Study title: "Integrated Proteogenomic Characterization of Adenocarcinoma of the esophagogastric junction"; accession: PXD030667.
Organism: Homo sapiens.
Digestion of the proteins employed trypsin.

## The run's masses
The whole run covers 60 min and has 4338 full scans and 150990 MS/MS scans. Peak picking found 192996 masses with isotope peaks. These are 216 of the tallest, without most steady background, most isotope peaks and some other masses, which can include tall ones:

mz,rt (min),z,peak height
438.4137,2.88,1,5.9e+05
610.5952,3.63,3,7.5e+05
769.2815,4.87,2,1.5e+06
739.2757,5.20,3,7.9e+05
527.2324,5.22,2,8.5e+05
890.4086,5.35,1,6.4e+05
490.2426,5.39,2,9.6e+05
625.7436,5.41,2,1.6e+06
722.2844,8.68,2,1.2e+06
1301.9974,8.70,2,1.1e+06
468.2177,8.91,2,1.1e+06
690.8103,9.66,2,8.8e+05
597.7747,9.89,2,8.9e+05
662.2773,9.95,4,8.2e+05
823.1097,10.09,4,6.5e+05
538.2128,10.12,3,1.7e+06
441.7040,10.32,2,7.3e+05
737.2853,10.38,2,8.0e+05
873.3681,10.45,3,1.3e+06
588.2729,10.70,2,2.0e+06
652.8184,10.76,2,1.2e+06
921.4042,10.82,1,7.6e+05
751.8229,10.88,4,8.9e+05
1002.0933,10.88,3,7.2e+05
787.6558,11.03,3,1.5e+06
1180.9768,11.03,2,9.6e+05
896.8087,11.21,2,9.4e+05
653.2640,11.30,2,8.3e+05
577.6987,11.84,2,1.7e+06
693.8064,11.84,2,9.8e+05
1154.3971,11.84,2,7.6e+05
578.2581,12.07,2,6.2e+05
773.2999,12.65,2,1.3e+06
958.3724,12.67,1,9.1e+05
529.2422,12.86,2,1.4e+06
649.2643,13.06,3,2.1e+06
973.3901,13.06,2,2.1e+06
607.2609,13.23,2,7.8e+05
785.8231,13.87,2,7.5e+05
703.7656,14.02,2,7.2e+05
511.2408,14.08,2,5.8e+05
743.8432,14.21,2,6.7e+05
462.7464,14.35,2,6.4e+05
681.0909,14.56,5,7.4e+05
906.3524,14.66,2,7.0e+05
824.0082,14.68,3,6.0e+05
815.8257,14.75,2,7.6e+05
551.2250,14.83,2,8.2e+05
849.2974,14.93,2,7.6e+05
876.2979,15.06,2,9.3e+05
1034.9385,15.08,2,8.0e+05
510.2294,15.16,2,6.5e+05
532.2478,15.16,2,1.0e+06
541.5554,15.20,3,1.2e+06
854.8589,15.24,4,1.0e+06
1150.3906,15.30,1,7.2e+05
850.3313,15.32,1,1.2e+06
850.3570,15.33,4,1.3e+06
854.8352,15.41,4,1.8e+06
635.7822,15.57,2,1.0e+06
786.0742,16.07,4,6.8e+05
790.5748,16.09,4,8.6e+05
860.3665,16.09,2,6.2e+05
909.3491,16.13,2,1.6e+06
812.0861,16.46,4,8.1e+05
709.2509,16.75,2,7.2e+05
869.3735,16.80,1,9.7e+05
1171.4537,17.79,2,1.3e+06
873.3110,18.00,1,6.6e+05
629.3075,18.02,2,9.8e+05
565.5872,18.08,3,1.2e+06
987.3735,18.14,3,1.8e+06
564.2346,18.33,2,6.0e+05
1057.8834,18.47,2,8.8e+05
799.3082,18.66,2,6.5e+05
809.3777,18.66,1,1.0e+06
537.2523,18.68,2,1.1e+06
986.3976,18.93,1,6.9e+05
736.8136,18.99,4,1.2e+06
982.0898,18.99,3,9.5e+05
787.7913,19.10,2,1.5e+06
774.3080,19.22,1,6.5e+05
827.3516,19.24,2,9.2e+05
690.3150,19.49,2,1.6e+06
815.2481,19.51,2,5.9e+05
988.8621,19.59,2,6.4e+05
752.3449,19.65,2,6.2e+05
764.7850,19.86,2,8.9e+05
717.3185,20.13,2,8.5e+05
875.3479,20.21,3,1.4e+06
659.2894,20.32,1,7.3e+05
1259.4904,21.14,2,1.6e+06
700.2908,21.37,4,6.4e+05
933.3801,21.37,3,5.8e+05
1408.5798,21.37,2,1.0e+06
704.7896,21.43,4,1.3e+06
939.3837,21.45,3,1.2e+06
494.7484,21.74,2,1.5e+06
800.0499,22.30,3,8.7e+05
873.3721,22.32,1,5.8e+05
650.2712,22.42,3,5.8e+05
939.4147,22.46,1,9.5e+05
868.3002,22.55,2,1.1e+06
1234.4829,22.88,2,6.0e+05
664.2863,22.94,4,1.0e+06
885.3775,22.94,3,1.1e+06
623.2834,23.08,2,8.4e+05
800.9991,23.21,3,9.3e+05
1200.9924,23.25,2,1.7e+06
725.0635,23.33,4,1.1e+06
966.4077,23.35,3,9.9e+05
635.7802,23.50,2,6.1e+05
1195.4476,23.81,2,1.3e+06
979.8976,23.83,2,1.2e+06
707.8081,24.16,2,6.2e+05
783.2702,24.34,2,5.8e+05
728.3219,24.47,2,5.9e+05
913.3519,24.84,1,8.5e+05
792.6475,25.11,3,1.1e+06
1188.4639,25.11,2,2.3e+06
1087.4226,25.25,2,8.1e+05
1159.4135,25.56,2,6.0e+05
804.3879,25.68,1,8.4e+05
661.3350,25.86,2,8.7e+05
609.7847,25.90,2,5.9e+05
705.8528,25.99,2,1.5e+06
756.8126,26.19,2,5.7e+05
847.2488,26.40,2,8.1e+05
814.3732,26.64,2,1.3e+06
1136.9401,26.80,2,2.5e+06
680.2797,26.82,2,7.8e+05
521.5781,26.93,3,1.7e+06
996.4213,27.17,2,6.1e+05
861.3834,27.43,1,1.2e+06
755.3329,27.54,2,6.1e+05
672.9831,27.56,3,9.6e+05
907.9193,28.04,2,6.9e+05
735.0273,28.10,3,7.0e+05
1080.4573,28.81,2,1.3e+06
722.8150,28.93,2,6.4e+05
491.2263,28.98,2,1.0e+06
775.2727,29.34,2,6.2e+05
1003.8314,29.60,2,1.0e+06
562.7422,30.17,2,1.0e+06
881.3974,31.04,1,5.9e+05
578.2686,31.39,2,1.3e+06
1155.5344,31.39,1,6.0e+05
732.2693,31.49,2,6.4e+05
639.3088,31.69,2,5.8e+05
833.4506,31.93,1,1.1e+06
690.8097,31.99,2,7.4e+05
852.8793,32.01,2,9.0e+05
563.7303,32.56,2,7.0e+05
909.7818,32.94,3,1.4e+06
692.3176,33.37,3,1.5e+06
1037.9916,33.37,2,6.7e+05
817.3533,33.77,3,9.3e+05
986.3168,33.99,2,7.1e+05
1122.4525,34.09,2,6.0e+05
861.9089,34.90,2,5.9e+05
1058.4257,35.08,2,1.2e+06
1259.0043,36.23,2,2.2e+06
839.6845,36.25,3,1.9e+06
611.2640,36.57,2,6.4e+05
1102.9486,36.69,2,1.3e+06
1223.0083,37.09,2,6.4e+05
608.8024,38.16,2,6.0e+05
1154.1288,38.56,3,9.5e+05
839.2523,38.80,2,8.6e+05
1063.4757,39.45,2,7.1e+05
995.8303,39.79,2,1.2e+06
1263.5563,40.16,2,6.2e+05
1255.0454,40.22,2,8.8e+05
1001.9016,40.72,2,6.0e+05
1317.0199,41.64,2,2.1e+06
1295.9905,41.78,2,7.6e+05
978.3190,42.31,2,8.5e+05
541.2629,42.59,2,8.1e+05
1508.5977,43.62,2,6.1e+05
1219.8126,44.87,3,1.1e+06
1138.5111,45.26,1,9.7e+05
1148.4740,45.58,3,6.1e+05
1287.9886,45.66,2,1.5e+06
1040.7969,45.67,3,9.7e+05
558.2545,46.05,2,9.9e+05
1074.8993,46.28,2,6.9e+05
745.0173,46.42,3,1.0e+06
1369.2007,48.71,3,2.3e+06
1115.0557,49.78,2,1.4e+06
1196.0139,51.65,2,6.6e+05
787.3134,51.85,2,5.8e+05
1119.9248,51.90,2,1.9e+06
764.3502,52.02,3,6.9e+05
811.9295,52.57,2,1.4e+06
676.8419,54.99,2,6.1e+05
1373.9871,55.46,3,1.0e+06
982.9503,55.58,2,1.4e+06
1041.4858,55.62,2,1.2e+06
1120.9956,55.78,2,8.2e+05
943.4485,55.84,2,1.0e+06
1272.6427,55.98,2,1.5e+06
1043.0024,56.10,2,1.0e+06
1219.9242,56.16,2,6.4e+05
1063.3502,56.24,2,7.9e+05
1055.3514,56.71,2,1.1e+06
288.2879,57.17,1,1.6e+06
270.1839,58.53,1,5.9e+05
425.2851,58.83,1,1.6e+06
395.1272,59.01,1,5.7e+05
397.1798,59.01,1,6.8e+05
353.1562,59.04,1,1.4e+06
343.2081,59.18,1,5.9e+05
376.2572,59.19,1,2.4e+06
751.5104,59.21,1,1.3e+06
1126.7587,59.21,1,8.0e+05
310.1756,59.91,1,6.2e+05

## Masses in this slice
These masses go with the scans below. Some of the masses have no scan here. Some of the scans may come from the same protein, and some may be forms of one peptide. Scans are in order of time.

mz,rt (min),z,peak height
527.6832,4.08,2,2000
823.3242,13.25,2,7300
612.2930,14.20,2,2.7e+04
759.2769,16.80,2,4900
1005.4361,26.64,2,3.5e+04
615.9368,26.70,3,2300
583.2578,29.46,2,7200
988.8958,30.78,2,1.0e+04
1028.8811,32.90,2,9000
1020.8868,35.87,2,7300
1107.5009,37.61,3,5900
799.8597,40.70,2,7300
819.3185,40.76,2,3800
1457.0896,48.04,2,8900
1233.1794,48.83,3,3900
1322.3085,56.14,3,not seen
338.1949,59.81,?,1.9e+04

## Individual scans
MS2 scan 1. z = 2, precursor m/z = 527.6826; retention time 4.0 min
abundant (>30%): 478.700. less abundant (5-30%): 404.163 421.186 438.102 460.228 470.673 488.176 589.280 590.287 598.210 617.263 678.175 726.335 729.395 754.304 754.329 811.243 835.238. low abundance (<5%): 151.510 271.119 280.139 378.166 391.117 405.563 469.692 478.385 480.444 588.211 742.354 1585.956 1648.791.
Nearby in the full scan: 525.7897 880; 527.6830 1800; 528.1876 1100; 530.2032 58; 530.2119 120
Sequence: AMREEHS[+79.9663]D
Conf.: confident, 99%
Also possible: none
From: Major facilitator superfamily domain-containing protein 6-like (MFSD6L, Q8IWD5)
Labelled peaks: parent-H3PO4++ = 478.700, b5 = 617.263, y5-H3PO4 = 598.210, y6-H3PO4 = 754.304, b6 = 754.329, y3 = 438.102, a6 = 726.335, y5-H2O = 678.175, a5 = 589.280

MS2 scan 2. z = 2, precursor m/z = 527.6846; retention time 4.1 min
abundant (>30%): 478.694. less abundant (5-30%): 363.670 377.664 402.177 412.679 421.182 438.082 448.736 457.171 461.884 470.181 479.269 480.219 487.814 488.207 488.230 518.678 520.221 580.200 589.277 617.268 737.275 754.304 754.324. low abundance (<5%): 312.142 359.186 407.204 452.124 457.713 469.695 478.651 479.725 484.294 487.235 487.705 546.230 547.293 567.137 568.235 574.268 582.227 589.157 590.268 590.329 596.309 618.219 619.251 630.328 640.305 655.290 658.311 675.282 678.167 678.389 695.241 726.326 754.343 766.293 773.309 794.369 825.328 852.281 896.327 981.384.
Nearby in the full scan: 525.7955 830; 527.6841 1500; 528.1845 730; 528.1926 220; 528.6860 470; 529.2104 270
Sequence: AMREEHS[+79.9663]D
Conf.: confident, 99%
Also possible: none
From: Major facilitator superfamily domain-containing protein 6-like (MFSD6L, Q8IWD5)
Labelled peaks: parent-H3PO4++ = 478.694, b5 = 617.268, b6++ = 377.664, b6 = 754.324, b4 = 488.230, parent-H2O++ = 518.678, y6-H3PO4 = 754.304, y4 = 567.137, int(MREE) = 546.230, y5-H2O = 678.167, y6 = 852.281, b3 = 359.186, a6 = 726.326

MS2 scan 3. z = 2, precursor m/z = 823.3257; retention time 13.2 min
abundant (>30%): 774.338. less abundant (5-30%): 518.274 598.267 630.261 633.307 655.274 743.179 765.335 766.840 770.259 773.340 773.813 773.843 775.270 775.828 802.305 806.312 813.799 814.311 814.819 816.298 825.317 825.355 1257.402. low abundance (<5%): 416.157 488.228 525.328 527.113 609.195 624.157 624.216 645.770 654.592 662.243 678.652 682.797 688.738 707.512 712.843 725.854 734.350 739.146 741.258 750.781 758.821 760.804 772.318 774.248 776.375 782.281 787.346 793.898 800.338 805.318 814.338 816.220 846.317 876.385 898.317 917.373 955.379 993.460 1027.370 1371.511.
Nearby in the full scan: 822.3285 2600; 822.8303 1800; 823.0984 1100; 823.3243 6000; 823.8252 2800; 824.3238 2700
Sequence: KETES[+79.9663]DQDDEIEK
Conf.: probable, 95%
Also possible: none
From: Ankyrin-3 (ANK3, Q12955)
Labelled peaks: parent-H3PO4++ = 774.338, parent-NH3++ = 814.819, y5 = 633.307, parent-H2O++ = 814.311, y4 = 518.274, b6 = 770.259, b10 = 1257.402, y11-H3PO4++ = 645.770, y12-NH3++ = 750.781, b7-H3PO4 = 800.338, b7 = 898.317, b4 = 488.228, b12-H2O++ = 741.258, y7 = 876.385

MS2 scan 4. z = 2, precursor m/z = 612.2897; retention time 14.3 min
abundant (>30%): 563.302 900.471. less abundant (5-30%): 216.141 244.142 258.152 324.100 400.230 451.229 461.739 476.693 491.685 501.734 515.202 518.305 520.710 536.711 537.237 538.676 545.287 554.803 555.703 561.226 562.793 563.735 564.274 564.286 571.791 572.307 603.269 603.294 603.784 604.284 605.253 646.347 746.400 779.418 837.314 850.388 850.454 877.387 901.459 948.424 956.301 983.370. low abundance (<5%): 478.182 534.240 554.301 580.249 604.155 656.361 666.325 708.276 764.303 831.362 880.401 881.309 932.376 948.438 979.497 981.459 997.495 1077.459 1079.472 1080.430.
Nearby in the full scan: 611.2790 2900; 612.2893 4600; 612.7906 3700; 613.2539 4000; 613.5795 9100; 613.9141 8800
Sequence: RS[+79.9663]PGTGAGLAEK
Conf.: confident, 99%
Also possible: none
From: Gap junction beta-1 protein (GJB1, P08034)
Labelled peaks: parent-H3PO4++ = 563.302, y10 = 900.471, b10-H3PO4 = 850.454, y8 = 746.400, b2 = 324.100, b9-H3PO4 = 779.418, b9 = 877.387, b10 = 948.424, b11 = 1077.459, b4 = 478.182, y11++ = 534.240, b11-H3PO4 = 979.497, b8 = 764.303, b8-H3PO4 = 666.325

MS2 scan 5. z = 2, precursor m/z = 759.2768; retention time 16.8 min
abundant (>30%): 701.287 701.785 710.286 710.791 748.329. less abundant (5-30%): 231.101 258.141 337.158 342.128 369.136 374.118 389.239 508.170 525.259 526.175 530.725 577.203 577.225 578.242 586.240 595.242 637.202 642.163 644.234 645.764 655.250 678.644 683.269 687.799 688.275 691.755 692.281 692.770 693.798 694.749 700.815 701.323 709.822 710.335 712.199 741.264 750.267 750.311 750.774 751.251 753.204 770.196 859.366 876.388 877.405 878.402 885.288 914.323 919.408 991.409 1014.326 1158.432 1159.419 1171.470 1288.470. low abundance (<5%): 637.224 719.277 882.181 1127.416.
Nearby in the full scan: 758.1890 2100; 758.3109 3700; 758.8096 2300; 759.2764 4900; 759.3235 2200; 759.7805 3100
Sequence: ETES[+79.9663]DQDDEIEK
Conf.: confident, 99%
Also possible: none
From: Ankyrin-3 (ANK3, Q12955)
Labelled peaks: parent-H3PO4++ iso1 = 710.791, parent-H3PO4++ = 710.286, y6 = 748.329, parent-NH3++ = 750.774, y10-H3PO4++ = 595.242, y7 = 876.388, y11-H3PO4++ = 645.764, parent-H2O++ = 750.267, y3 = 389.239, y11++ = 694.749, b3-H2O = 342.128, y10++ = 644.234, y2-H2O = 258.141, y8 = 991.409, b2 = 231.101, y9-H3PO4++ = 530.725, b6-NH3 = 753.204, y9 = 1158.432, b5 = 642.163, y7-NH3 = 859.366

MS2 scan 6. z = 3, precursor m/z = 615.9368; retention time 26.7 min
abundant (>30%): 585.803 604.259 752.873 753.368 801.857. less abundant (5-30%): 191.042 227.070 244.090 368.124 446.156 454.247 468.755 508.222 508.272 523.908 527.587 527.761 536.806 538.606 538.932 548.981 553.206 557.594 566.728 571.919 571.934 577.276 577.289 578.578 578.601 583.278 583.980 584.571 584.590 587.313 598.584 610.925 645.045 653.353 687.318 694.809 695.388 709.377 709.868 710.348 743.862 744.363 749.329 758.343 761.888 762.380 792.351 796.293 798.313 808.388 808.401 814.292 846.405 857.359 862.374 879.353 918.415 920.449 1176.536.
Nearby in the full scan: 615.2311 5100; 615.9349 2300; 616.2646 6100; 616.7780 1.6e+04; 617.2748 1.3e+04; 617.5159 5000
Sequence: DQSDDDHLKDLS[+79.9663]LHK
Conf.: probable, 90%
Also possible: none
From: Phospholipid-transporting ATPase ABCA1 (ABCA1, O95477)
Labelled peaks: y13++ = 801.857, y13-H3PO4++ = 752.873, y9++ = 585.803, b2 = 244.090, y9-H3PO4++ = 536.806, parent-H3PO4+++ = 583.278, b2-NH3 = 227.070, y12++ = 758.343, y6 = 792.351, y7 = 920.449, y12-H2O++ = 749.329, b4 = 446.156, y9-NH3++ = 577.289, y14-NH3++ = 857.359, y8-H2O++ = 508.272

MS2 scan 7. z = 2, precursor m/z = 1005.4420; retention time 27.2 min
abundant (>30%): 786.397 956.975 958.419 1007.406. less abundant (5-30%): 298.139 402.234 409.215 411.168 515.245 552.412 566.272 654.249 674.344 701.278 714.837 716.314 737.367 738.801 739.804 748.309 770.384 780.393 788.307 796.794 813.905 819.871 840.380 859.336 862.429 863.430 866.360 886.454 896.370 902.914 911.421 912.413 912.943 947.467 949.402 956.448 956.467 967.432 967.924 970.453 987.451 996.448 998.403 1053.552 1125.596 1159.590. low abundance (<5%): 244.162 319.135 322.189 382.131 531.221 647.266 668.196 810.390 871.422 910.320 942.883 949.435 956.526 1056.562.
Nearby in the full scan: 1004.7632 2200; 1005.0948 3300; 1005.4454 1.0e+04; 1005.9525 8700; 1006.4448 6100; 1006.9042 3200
Sequence: AETSEGSGS[+79.9663]APAVPEASASPK
Conf.: possible, 50%
Also possible: AETSEGS[+79.9663]GSAPAVPEASASPK (unlikely, 20%); AETS[+79.9663]EGSGSAPAVPEASASPK (unlikely, 15%); AET[+79.9663]SEGSGSAPAVPEASASPK (unlikely, 5%)
Localization is not certain.
From: Isoform B of Methyl-CpG-binding protein 2 (MECP2, P51608-2) (or a close relative)
Labelled peaks (top candidate): y8 = 786.397, y11 = 1053.552, b10-H3PO4 = 859.336, parent-H2O++ = 996.448, b8-H2O = 701.278, y4 = 402.234, b9-H3PO4 = 788.307, parent-H3PO4++ = 956.448, y2 = 244.162

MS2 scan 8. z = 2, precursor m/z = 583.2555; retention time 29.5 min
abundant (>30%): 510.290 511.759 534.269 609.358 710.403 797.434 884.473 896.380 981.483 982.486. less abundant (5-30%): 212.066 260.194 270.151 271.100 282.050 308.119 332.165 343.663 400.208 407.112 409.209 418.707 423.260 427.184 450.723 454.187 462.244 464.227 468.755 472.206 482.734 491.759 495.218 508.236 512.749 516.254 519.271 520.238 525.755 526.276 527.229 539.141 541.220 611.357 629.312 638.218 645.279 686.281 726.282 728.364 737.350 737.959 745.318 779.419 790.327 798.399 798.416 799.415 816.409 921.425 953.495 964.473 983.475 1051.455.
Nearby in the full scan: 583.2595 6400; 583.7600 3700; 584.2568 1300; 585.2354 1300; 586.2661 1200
Sequence: NS[+79.9663]SSTVSYLK
Conf.: confident, 98%
Also possible: none
From: Phospholipid-transporting ATPase ABCA1 (ABCA1, O95477)
Labelled peaks: y6 = 710.403, parent-H3PO4++ = 534.269, y4 = 510.290, y5 = 609.358, y8 = 884.473, y7 = 797.434, y9-H3PO4 = 953.495, y3 = 423.260, y2 = 260.194, b3-H3PO4 = 271.100, b7-H3PO4 = 645.279, b2 = 282.050, y9 = 1051.455, y7-H2O = 779.419, b5-H2O = 539.141, b6-H2O = 638.218, b9-H3PO4 = 921.425

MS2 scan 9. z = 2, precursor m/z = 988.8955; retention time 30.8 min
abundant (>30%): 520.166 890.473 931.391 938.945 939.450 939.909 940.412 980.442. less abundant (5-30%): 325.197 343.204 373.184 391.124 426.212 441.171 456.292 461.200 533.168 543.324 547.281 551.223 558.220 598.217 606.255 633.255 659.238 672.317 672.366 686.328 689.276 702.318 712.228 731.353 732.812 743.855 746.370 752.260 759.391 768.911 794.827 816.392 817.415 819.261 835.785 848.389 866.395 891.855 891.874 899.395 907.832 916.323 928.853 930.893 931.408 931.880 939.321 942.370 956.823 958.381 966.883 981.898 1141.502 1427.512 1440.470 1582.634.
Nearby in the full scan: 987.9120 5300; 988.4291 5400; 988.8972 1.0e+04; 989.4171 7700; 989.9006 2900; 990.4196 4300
Sequence: M[+15.9949]NEEISSDS[+79.9663]ESESLAPR
Conf.: unlikely, 35%
Also possible: M[+15.9949]NEEISS[+79.9663]DSESESLAPR (unlikely, 30%); M[+15.9949]NEEIS[+79.9663]SDSESESLAPR (unlikely, 30%)
Localization is not certain.
From: U3 small nucleolar RNA-interacting protein 2 (RRP9, O43818)
Labelled peaks (top candidate): b4 = 520.166, parent-H3PO4++ = 939.909, b5 = 633.255, y6 = 672.366, y16-H3PO4++ = 866.395, y5 = 543.324, b3 = 391.124, y3 = 343.204, y7 = 759.391, y4 = 456.292, y3-H2O = 325.197

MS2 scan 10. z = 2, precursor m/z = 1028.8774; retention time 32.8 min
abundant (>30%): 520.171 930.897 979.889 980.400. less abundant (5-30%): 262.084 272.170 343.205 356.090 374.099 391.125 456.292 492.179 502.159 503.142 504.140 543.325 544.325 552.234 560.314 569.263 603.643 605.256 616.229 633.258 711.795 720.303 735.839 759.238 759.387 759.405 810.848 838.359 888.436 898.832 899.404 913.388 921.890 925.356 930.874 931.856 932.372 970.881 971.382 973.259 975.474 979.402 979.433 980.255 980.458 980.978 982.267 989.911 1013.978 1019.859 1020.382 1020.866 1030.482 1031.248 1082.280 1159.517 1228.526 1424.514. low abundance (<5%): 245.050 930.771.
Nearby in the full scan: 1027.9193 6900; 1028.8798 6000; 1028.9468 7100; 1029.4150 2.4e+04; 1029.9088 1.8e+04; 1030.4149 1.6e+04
Sequence: M[+15.9949]NEEIS[+79.9663]S[+79.9663]DSESESLAPR
Conf.: confident, 98%
Also possible: none
From: U3 small nucleolar RNA-interacting protein 2 (RRP9, O43818)
Labelled peaks: b4 = 520.171, parent-H3PO4++ = 979.889, y2 = 272.170, y3 = 343.205, b5 = 633.258, b3 = 391.125, y8 = 888.436, parent-NH3++ = 1020.382, y4 = 456.292, b2 = 262.084, y9 = 975.474, b5-NH3 = 616.229, y7 = 759.405, a5 = 605.256, y12 = 1424.514, b8 = 1082.280, y13-H3PO4++ = 720.303, parent-H2O++ = 1019.859, a4 = 492.179, b4-H2O = 502.159, b3-NH3 = 374.099, y5 = 543.325, b4-NH3 = 503.142, y11-H3PO4 = 1159.517

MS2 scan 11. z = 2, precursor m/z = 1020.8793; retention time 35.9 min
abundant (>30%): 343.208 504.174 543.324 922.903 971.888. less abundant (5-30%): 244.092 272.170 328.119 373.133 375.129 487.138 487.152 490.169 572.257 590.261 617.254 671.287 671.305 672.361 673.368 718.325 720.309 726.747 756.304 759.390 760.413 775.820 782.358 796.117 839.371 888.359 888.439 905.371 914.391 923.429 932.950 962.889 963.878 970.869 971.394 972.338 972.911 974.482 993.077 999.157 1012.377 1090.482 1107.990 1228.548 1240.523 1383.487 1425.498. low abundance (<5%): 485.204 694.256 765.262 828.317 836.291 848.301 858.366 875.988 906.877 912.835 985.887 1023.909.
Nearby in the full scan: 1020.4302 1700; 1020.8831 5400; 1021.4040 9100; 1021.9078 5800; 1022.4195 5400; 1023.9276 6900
Against scan 10, the neutral mass is about 16.00 Da lighter. The peaks in common include that scan's y2, y3, y5, y7 and y8. Moved by the same mass: scan 10's b3 to 375.129, b4 to 504.174, b5 to 617.254.
Sequence: MNEEIS[+79.9663]S[+79.9663]DSESESLAPR
Conf.: probable, 85%
Also possible: MNEEIS[+79.9663]SDS[+79.9663]ESESLAPR (unlikely, 5%); MNEEISS[+79.9663]DS[+79.9663]ESESLAPR (unlikely, 5%)
Localization is not certain.
From: U3 small nucleolar RNA-interacting protein 2 (RRP9, O43818)
Labelled peaks (top candidate): parent-H3PO4++ = 971.888, y3 = 343.208, b4 = 504.174, y5 = 543.324, y7 = 759.390, b3 = 375.129, y2 = 272.170, y8 = 888.439, b5 = 617.254, int(NEE) = 373.133, int(NE) = 244.092, y13-H3PO4++ = 720.309, y6 = 672.361, parent-NH3++ = 1012.377, b4-NH3 = 487.152, y10 = 1090.482

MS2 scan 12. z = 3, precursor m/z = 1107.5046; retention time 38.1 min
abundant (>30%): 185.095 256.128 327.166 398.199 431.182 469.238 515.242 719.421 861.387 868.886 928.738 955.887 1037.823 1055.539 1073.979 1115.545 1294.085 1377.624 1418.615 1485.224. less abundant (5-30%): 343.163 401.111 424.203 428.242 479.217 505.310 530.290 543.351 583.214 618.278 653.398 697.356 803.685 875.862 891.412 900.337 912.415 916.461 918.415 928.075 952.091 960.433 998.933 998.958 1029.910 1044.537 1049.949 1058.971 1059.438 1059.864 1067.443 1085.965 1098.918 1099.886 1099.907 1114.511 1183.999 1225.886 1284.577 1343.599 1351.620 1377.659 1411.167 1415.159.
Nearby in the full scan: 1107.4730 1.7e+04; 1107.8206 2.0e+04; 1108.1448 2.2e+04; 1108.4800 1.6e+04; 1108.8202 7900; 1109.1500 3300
Sequence: [+42.0106]-AAAAAAAPSGGGGGGEEERLEEKS[+79.9663]EDQDLQGLK
Conf.: possible, 50%
Also possible: [+42.0106]-AAAAAAAPS[+79.9663]GGGGGGEEERLEEKSEDQDLQGLK (unlikely, 10%)
Localization is not certain.
From: Isoform B of Methyl-CpG-binding protein 2 (MECP2, P51608-2), if the peptide is right
Labelled peaks (top candidate): b4 = 327.166, b6 = 469.238, b3 = 256.128, b2 = 185.095, b5 = 398.199, y27-H3PO4++ = 1377.659, y16++ = 998.958, y8 = 916.461

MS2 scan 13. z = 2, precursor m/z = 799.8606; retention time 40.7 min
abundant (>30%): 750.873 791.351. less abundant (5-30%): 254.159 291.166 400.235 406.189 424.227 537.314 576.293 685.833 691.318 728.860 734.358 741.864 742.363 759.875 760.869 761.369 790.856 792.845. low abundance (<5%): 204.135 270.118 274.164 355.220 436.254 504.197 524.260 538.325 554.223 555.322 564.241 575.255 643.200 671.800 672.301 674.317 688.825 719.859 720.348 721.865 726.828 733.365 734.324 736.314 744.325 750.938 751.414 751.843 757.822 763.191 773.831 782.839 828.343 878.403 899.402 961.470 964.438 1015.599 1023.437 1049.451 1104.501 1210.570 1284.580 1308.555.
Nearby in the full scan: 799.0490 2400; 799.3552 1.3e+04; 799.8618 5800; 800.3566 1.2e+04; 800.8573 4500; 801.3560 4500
Sequence: RPTS[+79.9663]ISWDGLDSGK
Conf.: possible, 60%
Also possible: RPT[+79.9663]SISWDGLDSGK (unlikely, 25%); RPTSIS[+79.9663]WDGLDSGK (unlikely, 10%)
Localization is not certain.
From: Phosphatidylethanolamine-binding protein 1 (PEBP1, P30086)
Labelled peaks (top candidate): parent-H3PO4++ = 750.873, parent-NH3++ = 791.351, y6 = 576.293, parent-H2O++ = 790.856, y3 = 291.166, b5-H3PO4 = 537.314, y4 = 406.189, y7 = 691.318, b2 = 254.159, b4-H3PO4 = 424.227, y9 = 964.438, b11 = 1308.555, b11-H3PO4 = 1210.570, b8 = 1023.437, b4-H2O = 504.197, y2 = 204.135

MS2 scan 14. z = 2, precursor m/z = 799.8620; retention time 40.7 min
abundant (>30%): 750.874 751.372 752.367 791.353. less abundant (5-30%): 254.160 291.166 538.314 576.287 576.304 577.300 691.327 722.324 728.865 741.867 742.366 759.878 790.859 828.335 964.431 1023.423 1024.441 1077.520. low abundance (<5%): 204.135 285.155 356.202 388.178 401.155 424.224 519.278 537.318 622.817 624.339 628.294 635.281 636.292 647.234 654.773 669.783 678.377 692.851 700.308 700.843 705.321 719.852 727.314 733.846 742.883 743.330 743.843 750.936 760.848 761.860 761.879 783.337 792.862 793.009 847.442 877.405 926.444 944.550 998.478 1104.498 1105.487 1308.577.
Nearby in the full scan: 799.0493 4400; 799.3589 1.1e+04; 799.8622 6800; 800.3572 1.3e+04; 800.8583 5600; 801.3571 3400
Sequence: RPTS[+79.9663]ISWDGLDSGK
Conf.: likely, 65%
Also possible: RPT[+79.9663]SISWDGLDSGK (unlikely, 30%)
Localization is not certain.
From: Phosphatidylethanolamine-binding protein 1 (PEBP1, P30086)
Labelled peaks (top candidate): parent-H3PO4++ iso1 = 751.372, parent-H3PO4++ = 750.874, parent-NH3++ = 791.353, parent-H2O++ = 790.859, y6 = 576.304, y3 = 291.166, y7 = 691.327, b8 = 1023.423, b6 = 722.324, y9 = 964.431, b2 = 254.160, y10 = 1077.520, y4-H2O = 388.178, y2 = 204.135, y5 = 519.278, b11++ = 654.773, b4-H3PO4 = 424.224, b6-H3PO4 = 624.339, b5 = 635.281, b11 = 1308.577, y8 = 877.405, b5-H3PO4 = 537.318

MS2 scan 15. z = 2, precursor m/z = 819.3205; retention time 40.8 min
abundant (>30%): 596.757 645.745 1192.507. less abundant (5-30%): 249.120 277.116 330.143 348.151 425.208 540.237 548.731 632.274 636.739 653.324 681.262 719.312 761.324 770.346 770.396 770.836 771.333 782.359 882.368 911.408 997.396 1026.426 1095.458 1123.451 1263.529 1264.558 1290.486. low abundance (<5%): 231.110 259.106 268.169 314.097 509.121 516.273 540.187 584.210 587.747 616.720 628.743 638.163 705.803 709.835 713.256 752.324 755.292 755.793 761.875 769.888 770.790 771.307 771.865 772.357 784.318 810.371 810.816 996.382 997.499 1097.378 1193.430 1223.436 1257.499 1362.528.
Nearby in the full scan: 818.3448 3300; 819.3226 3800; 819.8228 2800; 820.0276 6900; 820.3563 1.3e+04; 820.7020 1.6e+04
Sequence: EFAPS[+79.9663]DEELDSYR
Conf.: confident, 99%
Also possible: none
From: Sperm-associated antigen 7 (SPAG7, O75391)
Labelled peaks: y10++ = 645.745, y10-H3PO4++ = 596.757, y10-H3PO4 = 1192.507, y11++ = 681.262, y11-H3PO4++ = 632.274, parent-H3PO4++ = 770.346, y6 = 782.359, y10 = 1290.486, y5 = 653.324, y3 = 425.208, b2 = 277.116, y4 = 540.237, y7 = 911.408, a2 = 249.120, y9-H3PO4 = 1095.458, y8 = 1026.426, y10-H2O++ = 636.739, b3-H2O = 330.143, b3 = 348.151, y11-H3PO4 = 1263.529, y9 = 1193.430, b2-H2O = 259.106, int(PS[+79.9663]DE) = 509.121, int(PS[+79.9663]DEE) = 638.163, y12-H3PO4++ = 705.803, parent-NH3++ = 810.816

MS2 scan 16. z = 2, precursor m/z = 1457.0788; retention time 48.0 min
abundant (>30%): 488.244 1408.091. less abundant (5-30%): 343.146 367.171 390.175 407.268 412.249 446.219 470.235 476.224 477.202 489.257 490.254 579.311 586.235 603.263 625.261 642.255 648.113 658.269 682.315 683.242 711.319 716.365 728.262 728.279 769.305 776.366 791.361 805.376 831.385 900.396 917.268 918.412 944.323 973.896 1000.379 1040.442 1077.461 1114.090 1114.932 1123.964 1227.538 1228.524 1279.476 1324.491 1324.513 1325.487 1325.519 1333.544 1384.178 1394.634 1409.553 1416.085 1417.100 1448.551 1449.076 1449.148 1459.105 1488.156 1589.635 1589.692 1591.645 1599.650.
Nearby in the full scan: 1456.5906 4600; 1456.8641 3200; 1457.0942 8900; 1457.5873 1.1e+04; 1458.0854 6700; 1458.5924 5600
Sequence: [-17.0265]-QSC[+57.0215]LRPFTEDDAADPNDS[+79.9663]DIDPESR
Conf.: likely, 65%
Also possible: [-17.0265]-QS[+79.9663]C[+57.0215]LRPFTEDDAADPNDSDIDPESR (unlikely, 15%); [-17.0265]-QSC[+57.0215]LRPFT[+79.9663]EDDAADPNDSDIDPESR (unlikely, 10%)
Localization is not certain.
From: Phospholipid-transporting ATPase ABCA1 (ABCA1, O95477)
Labelled peaks (top candidate): y4 = 488.244, parent-H3PO4++ = 1408.091, y8-H3PO4 = 900.396, b14 = 1589.635, y5 = 603.263, y11 iso1 = 1325.519, y4-H2O = 470.235, y7 = 831.385, y11 = 1324.513, parent-NH3++ = 1448.551, y6 = 716.365

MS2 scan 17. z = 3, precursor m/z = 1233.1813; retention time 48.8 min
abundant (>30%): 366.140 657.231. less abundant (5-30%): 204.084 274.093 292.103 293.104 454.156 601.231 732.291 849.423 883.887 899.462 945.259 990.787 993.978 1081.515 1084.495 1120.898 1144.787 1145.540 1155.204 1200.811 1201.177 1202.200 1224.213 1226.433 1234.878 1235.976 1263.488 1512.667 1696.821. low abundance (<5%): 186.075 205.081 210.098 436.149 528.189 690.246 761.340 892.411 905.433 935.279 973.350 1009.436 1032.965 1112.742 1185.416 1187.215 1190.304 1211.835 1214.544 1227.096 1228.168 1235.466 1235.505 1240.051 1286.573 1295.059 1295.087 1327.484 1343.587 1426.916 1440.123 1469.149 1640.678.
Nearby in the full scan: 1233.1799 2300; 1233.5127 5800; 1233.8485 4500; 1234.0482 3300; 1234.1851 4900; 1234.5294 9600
Sequence: unassigned

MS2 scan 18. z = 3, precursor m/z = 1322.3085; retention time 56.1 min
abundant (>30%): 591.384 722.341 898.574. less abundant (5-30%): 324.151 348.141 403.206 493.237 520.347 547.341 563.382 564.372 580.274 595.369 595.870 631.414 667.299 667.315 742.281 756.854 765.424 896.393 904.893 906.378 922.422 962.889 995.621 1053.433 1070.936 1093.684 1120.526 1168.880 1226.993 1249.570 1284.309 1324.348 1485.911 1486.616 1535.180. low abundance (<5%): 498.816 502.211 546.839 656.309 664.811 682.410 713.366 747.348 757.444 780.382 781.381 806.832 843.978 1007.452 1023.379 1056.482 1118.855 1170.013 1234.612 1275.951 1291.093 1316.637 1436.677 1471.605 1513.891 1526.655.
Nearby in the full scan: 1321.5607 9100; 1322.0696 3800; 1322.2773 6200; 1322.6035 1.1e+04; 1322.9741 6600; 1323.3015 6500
Sequence: APVPLLPPLPPPPPEPESSEDPTS[+79.9663]PPEPQDLSSSVC[+57.0215]K
Conf.: probable, 85%
Also possible: none
From: Isoform B of Methyl-CpG-binding protein 2 (MECP2, P51608-2) (or a close relative)
Labelled peaks: y13++ = 722.341, b9 = 898.574, b6 = 591.384, y10 = 1120.526, y16++ = 904.893, y5 = 580.274, y6 = 667.315, y4 = 493.237, y14-H3PO4++ = 756.854, b10 = 995.621, int(PLLPPL) = 631.414, int(PVPLL) = 520.347, y11 = 1249.570, y22++ = 1226.993, y12-H2O++ = 664.811, y7 = 780.382, parent-NH3+++ = 1316.637

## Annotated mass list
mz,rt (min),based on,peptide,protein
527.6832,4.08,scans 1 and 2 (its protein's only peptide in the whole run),AMREEHS[+79.9663]D,MFSD6L (rests on one peptide)
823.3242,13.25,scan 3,KETES[+79.9663]DQDDEIEK,ANK3
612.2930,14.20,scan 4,RS[+79.9663]PGTGAGLAEK,GJB1
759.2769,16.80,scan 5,ETES[+79.9663]DQDDEIEK,ANK3
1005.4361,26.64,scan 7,AETSEGSGS[+79.9663]APAVPEASASPK (site uncertain),MECP2 (or a close relative)
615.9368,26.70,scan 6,DQSDDDHLKDLS[+79.9663]LHK,ABCA1
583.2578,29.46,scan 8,NS[+79.9663]SSTVSYLK,ABCA1
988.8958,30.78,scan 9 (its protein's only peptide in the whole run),M[+15.9949]NEEISSDS[+79.9663]ESESLAPR (site uncertain),RRP9 (rests on one peptide)
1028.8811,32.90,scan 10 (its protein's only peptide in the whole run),M[+15.9949]NEEIS[+79.9663]S[+79.9663]DSESESLAPR,RRP9 (rests on one peptide)
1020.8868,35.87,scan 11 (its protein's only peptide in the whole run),MNEEIS[+79.9663]S[+79.9663]DSESESLAPR (site uncertain),RRP9 (rests on one peptide)
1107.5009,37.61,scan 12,[+42.0106]-AAAAAAAPSGGGGGGEEERLEEKS[+79.9663]EDQDLQGLK (uncertain),"MECP2, if the peptide is right"
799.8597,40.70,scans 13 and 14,RPTS[+79.9663]ISWDGLDSGK (site uncertain),PEBP1
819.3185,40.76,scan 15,EFAPS[+79.9663]DEELDSYR,SPAG7
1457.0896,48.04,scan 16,[-17.0265]-QSC[+57.0215]LRPFTEDDAADPNDS[+79.9663]DIDPESR (site uncertain),ABCA1
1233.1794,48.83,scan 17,no label,-
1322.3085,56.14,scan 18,APVPLLPPLPPPPPEPESSEDPTS[+79.9663]PPEPQDLSSSVC[+57.0215]K,MECP2 (or a close relative)
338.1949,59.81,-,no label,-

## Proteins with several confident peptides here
- Scans 3 and 5: 2 peptides of Ankyrin-3 (ANK3, Q12955). These scans cover residues 1441-1453 of its 4377 residues.
- Scans 6, 8 and 16: 3 peptides of Phospholipid-transporting ATPase ABCA1 (ABCA1, O95477). These scans cover residues 1144-1153, 1279-1303 and 2223-2237 of its 2261 residues.
- Scans 7 and 18: 2 peptides of Isoform B of Methyl-CpG-binding protein 2 (MECP2, P51608-2). These scans cover residues 74-94 and 390-426 of its 498 residues. Each could also come from a close relative. Scan 12 may belong here too.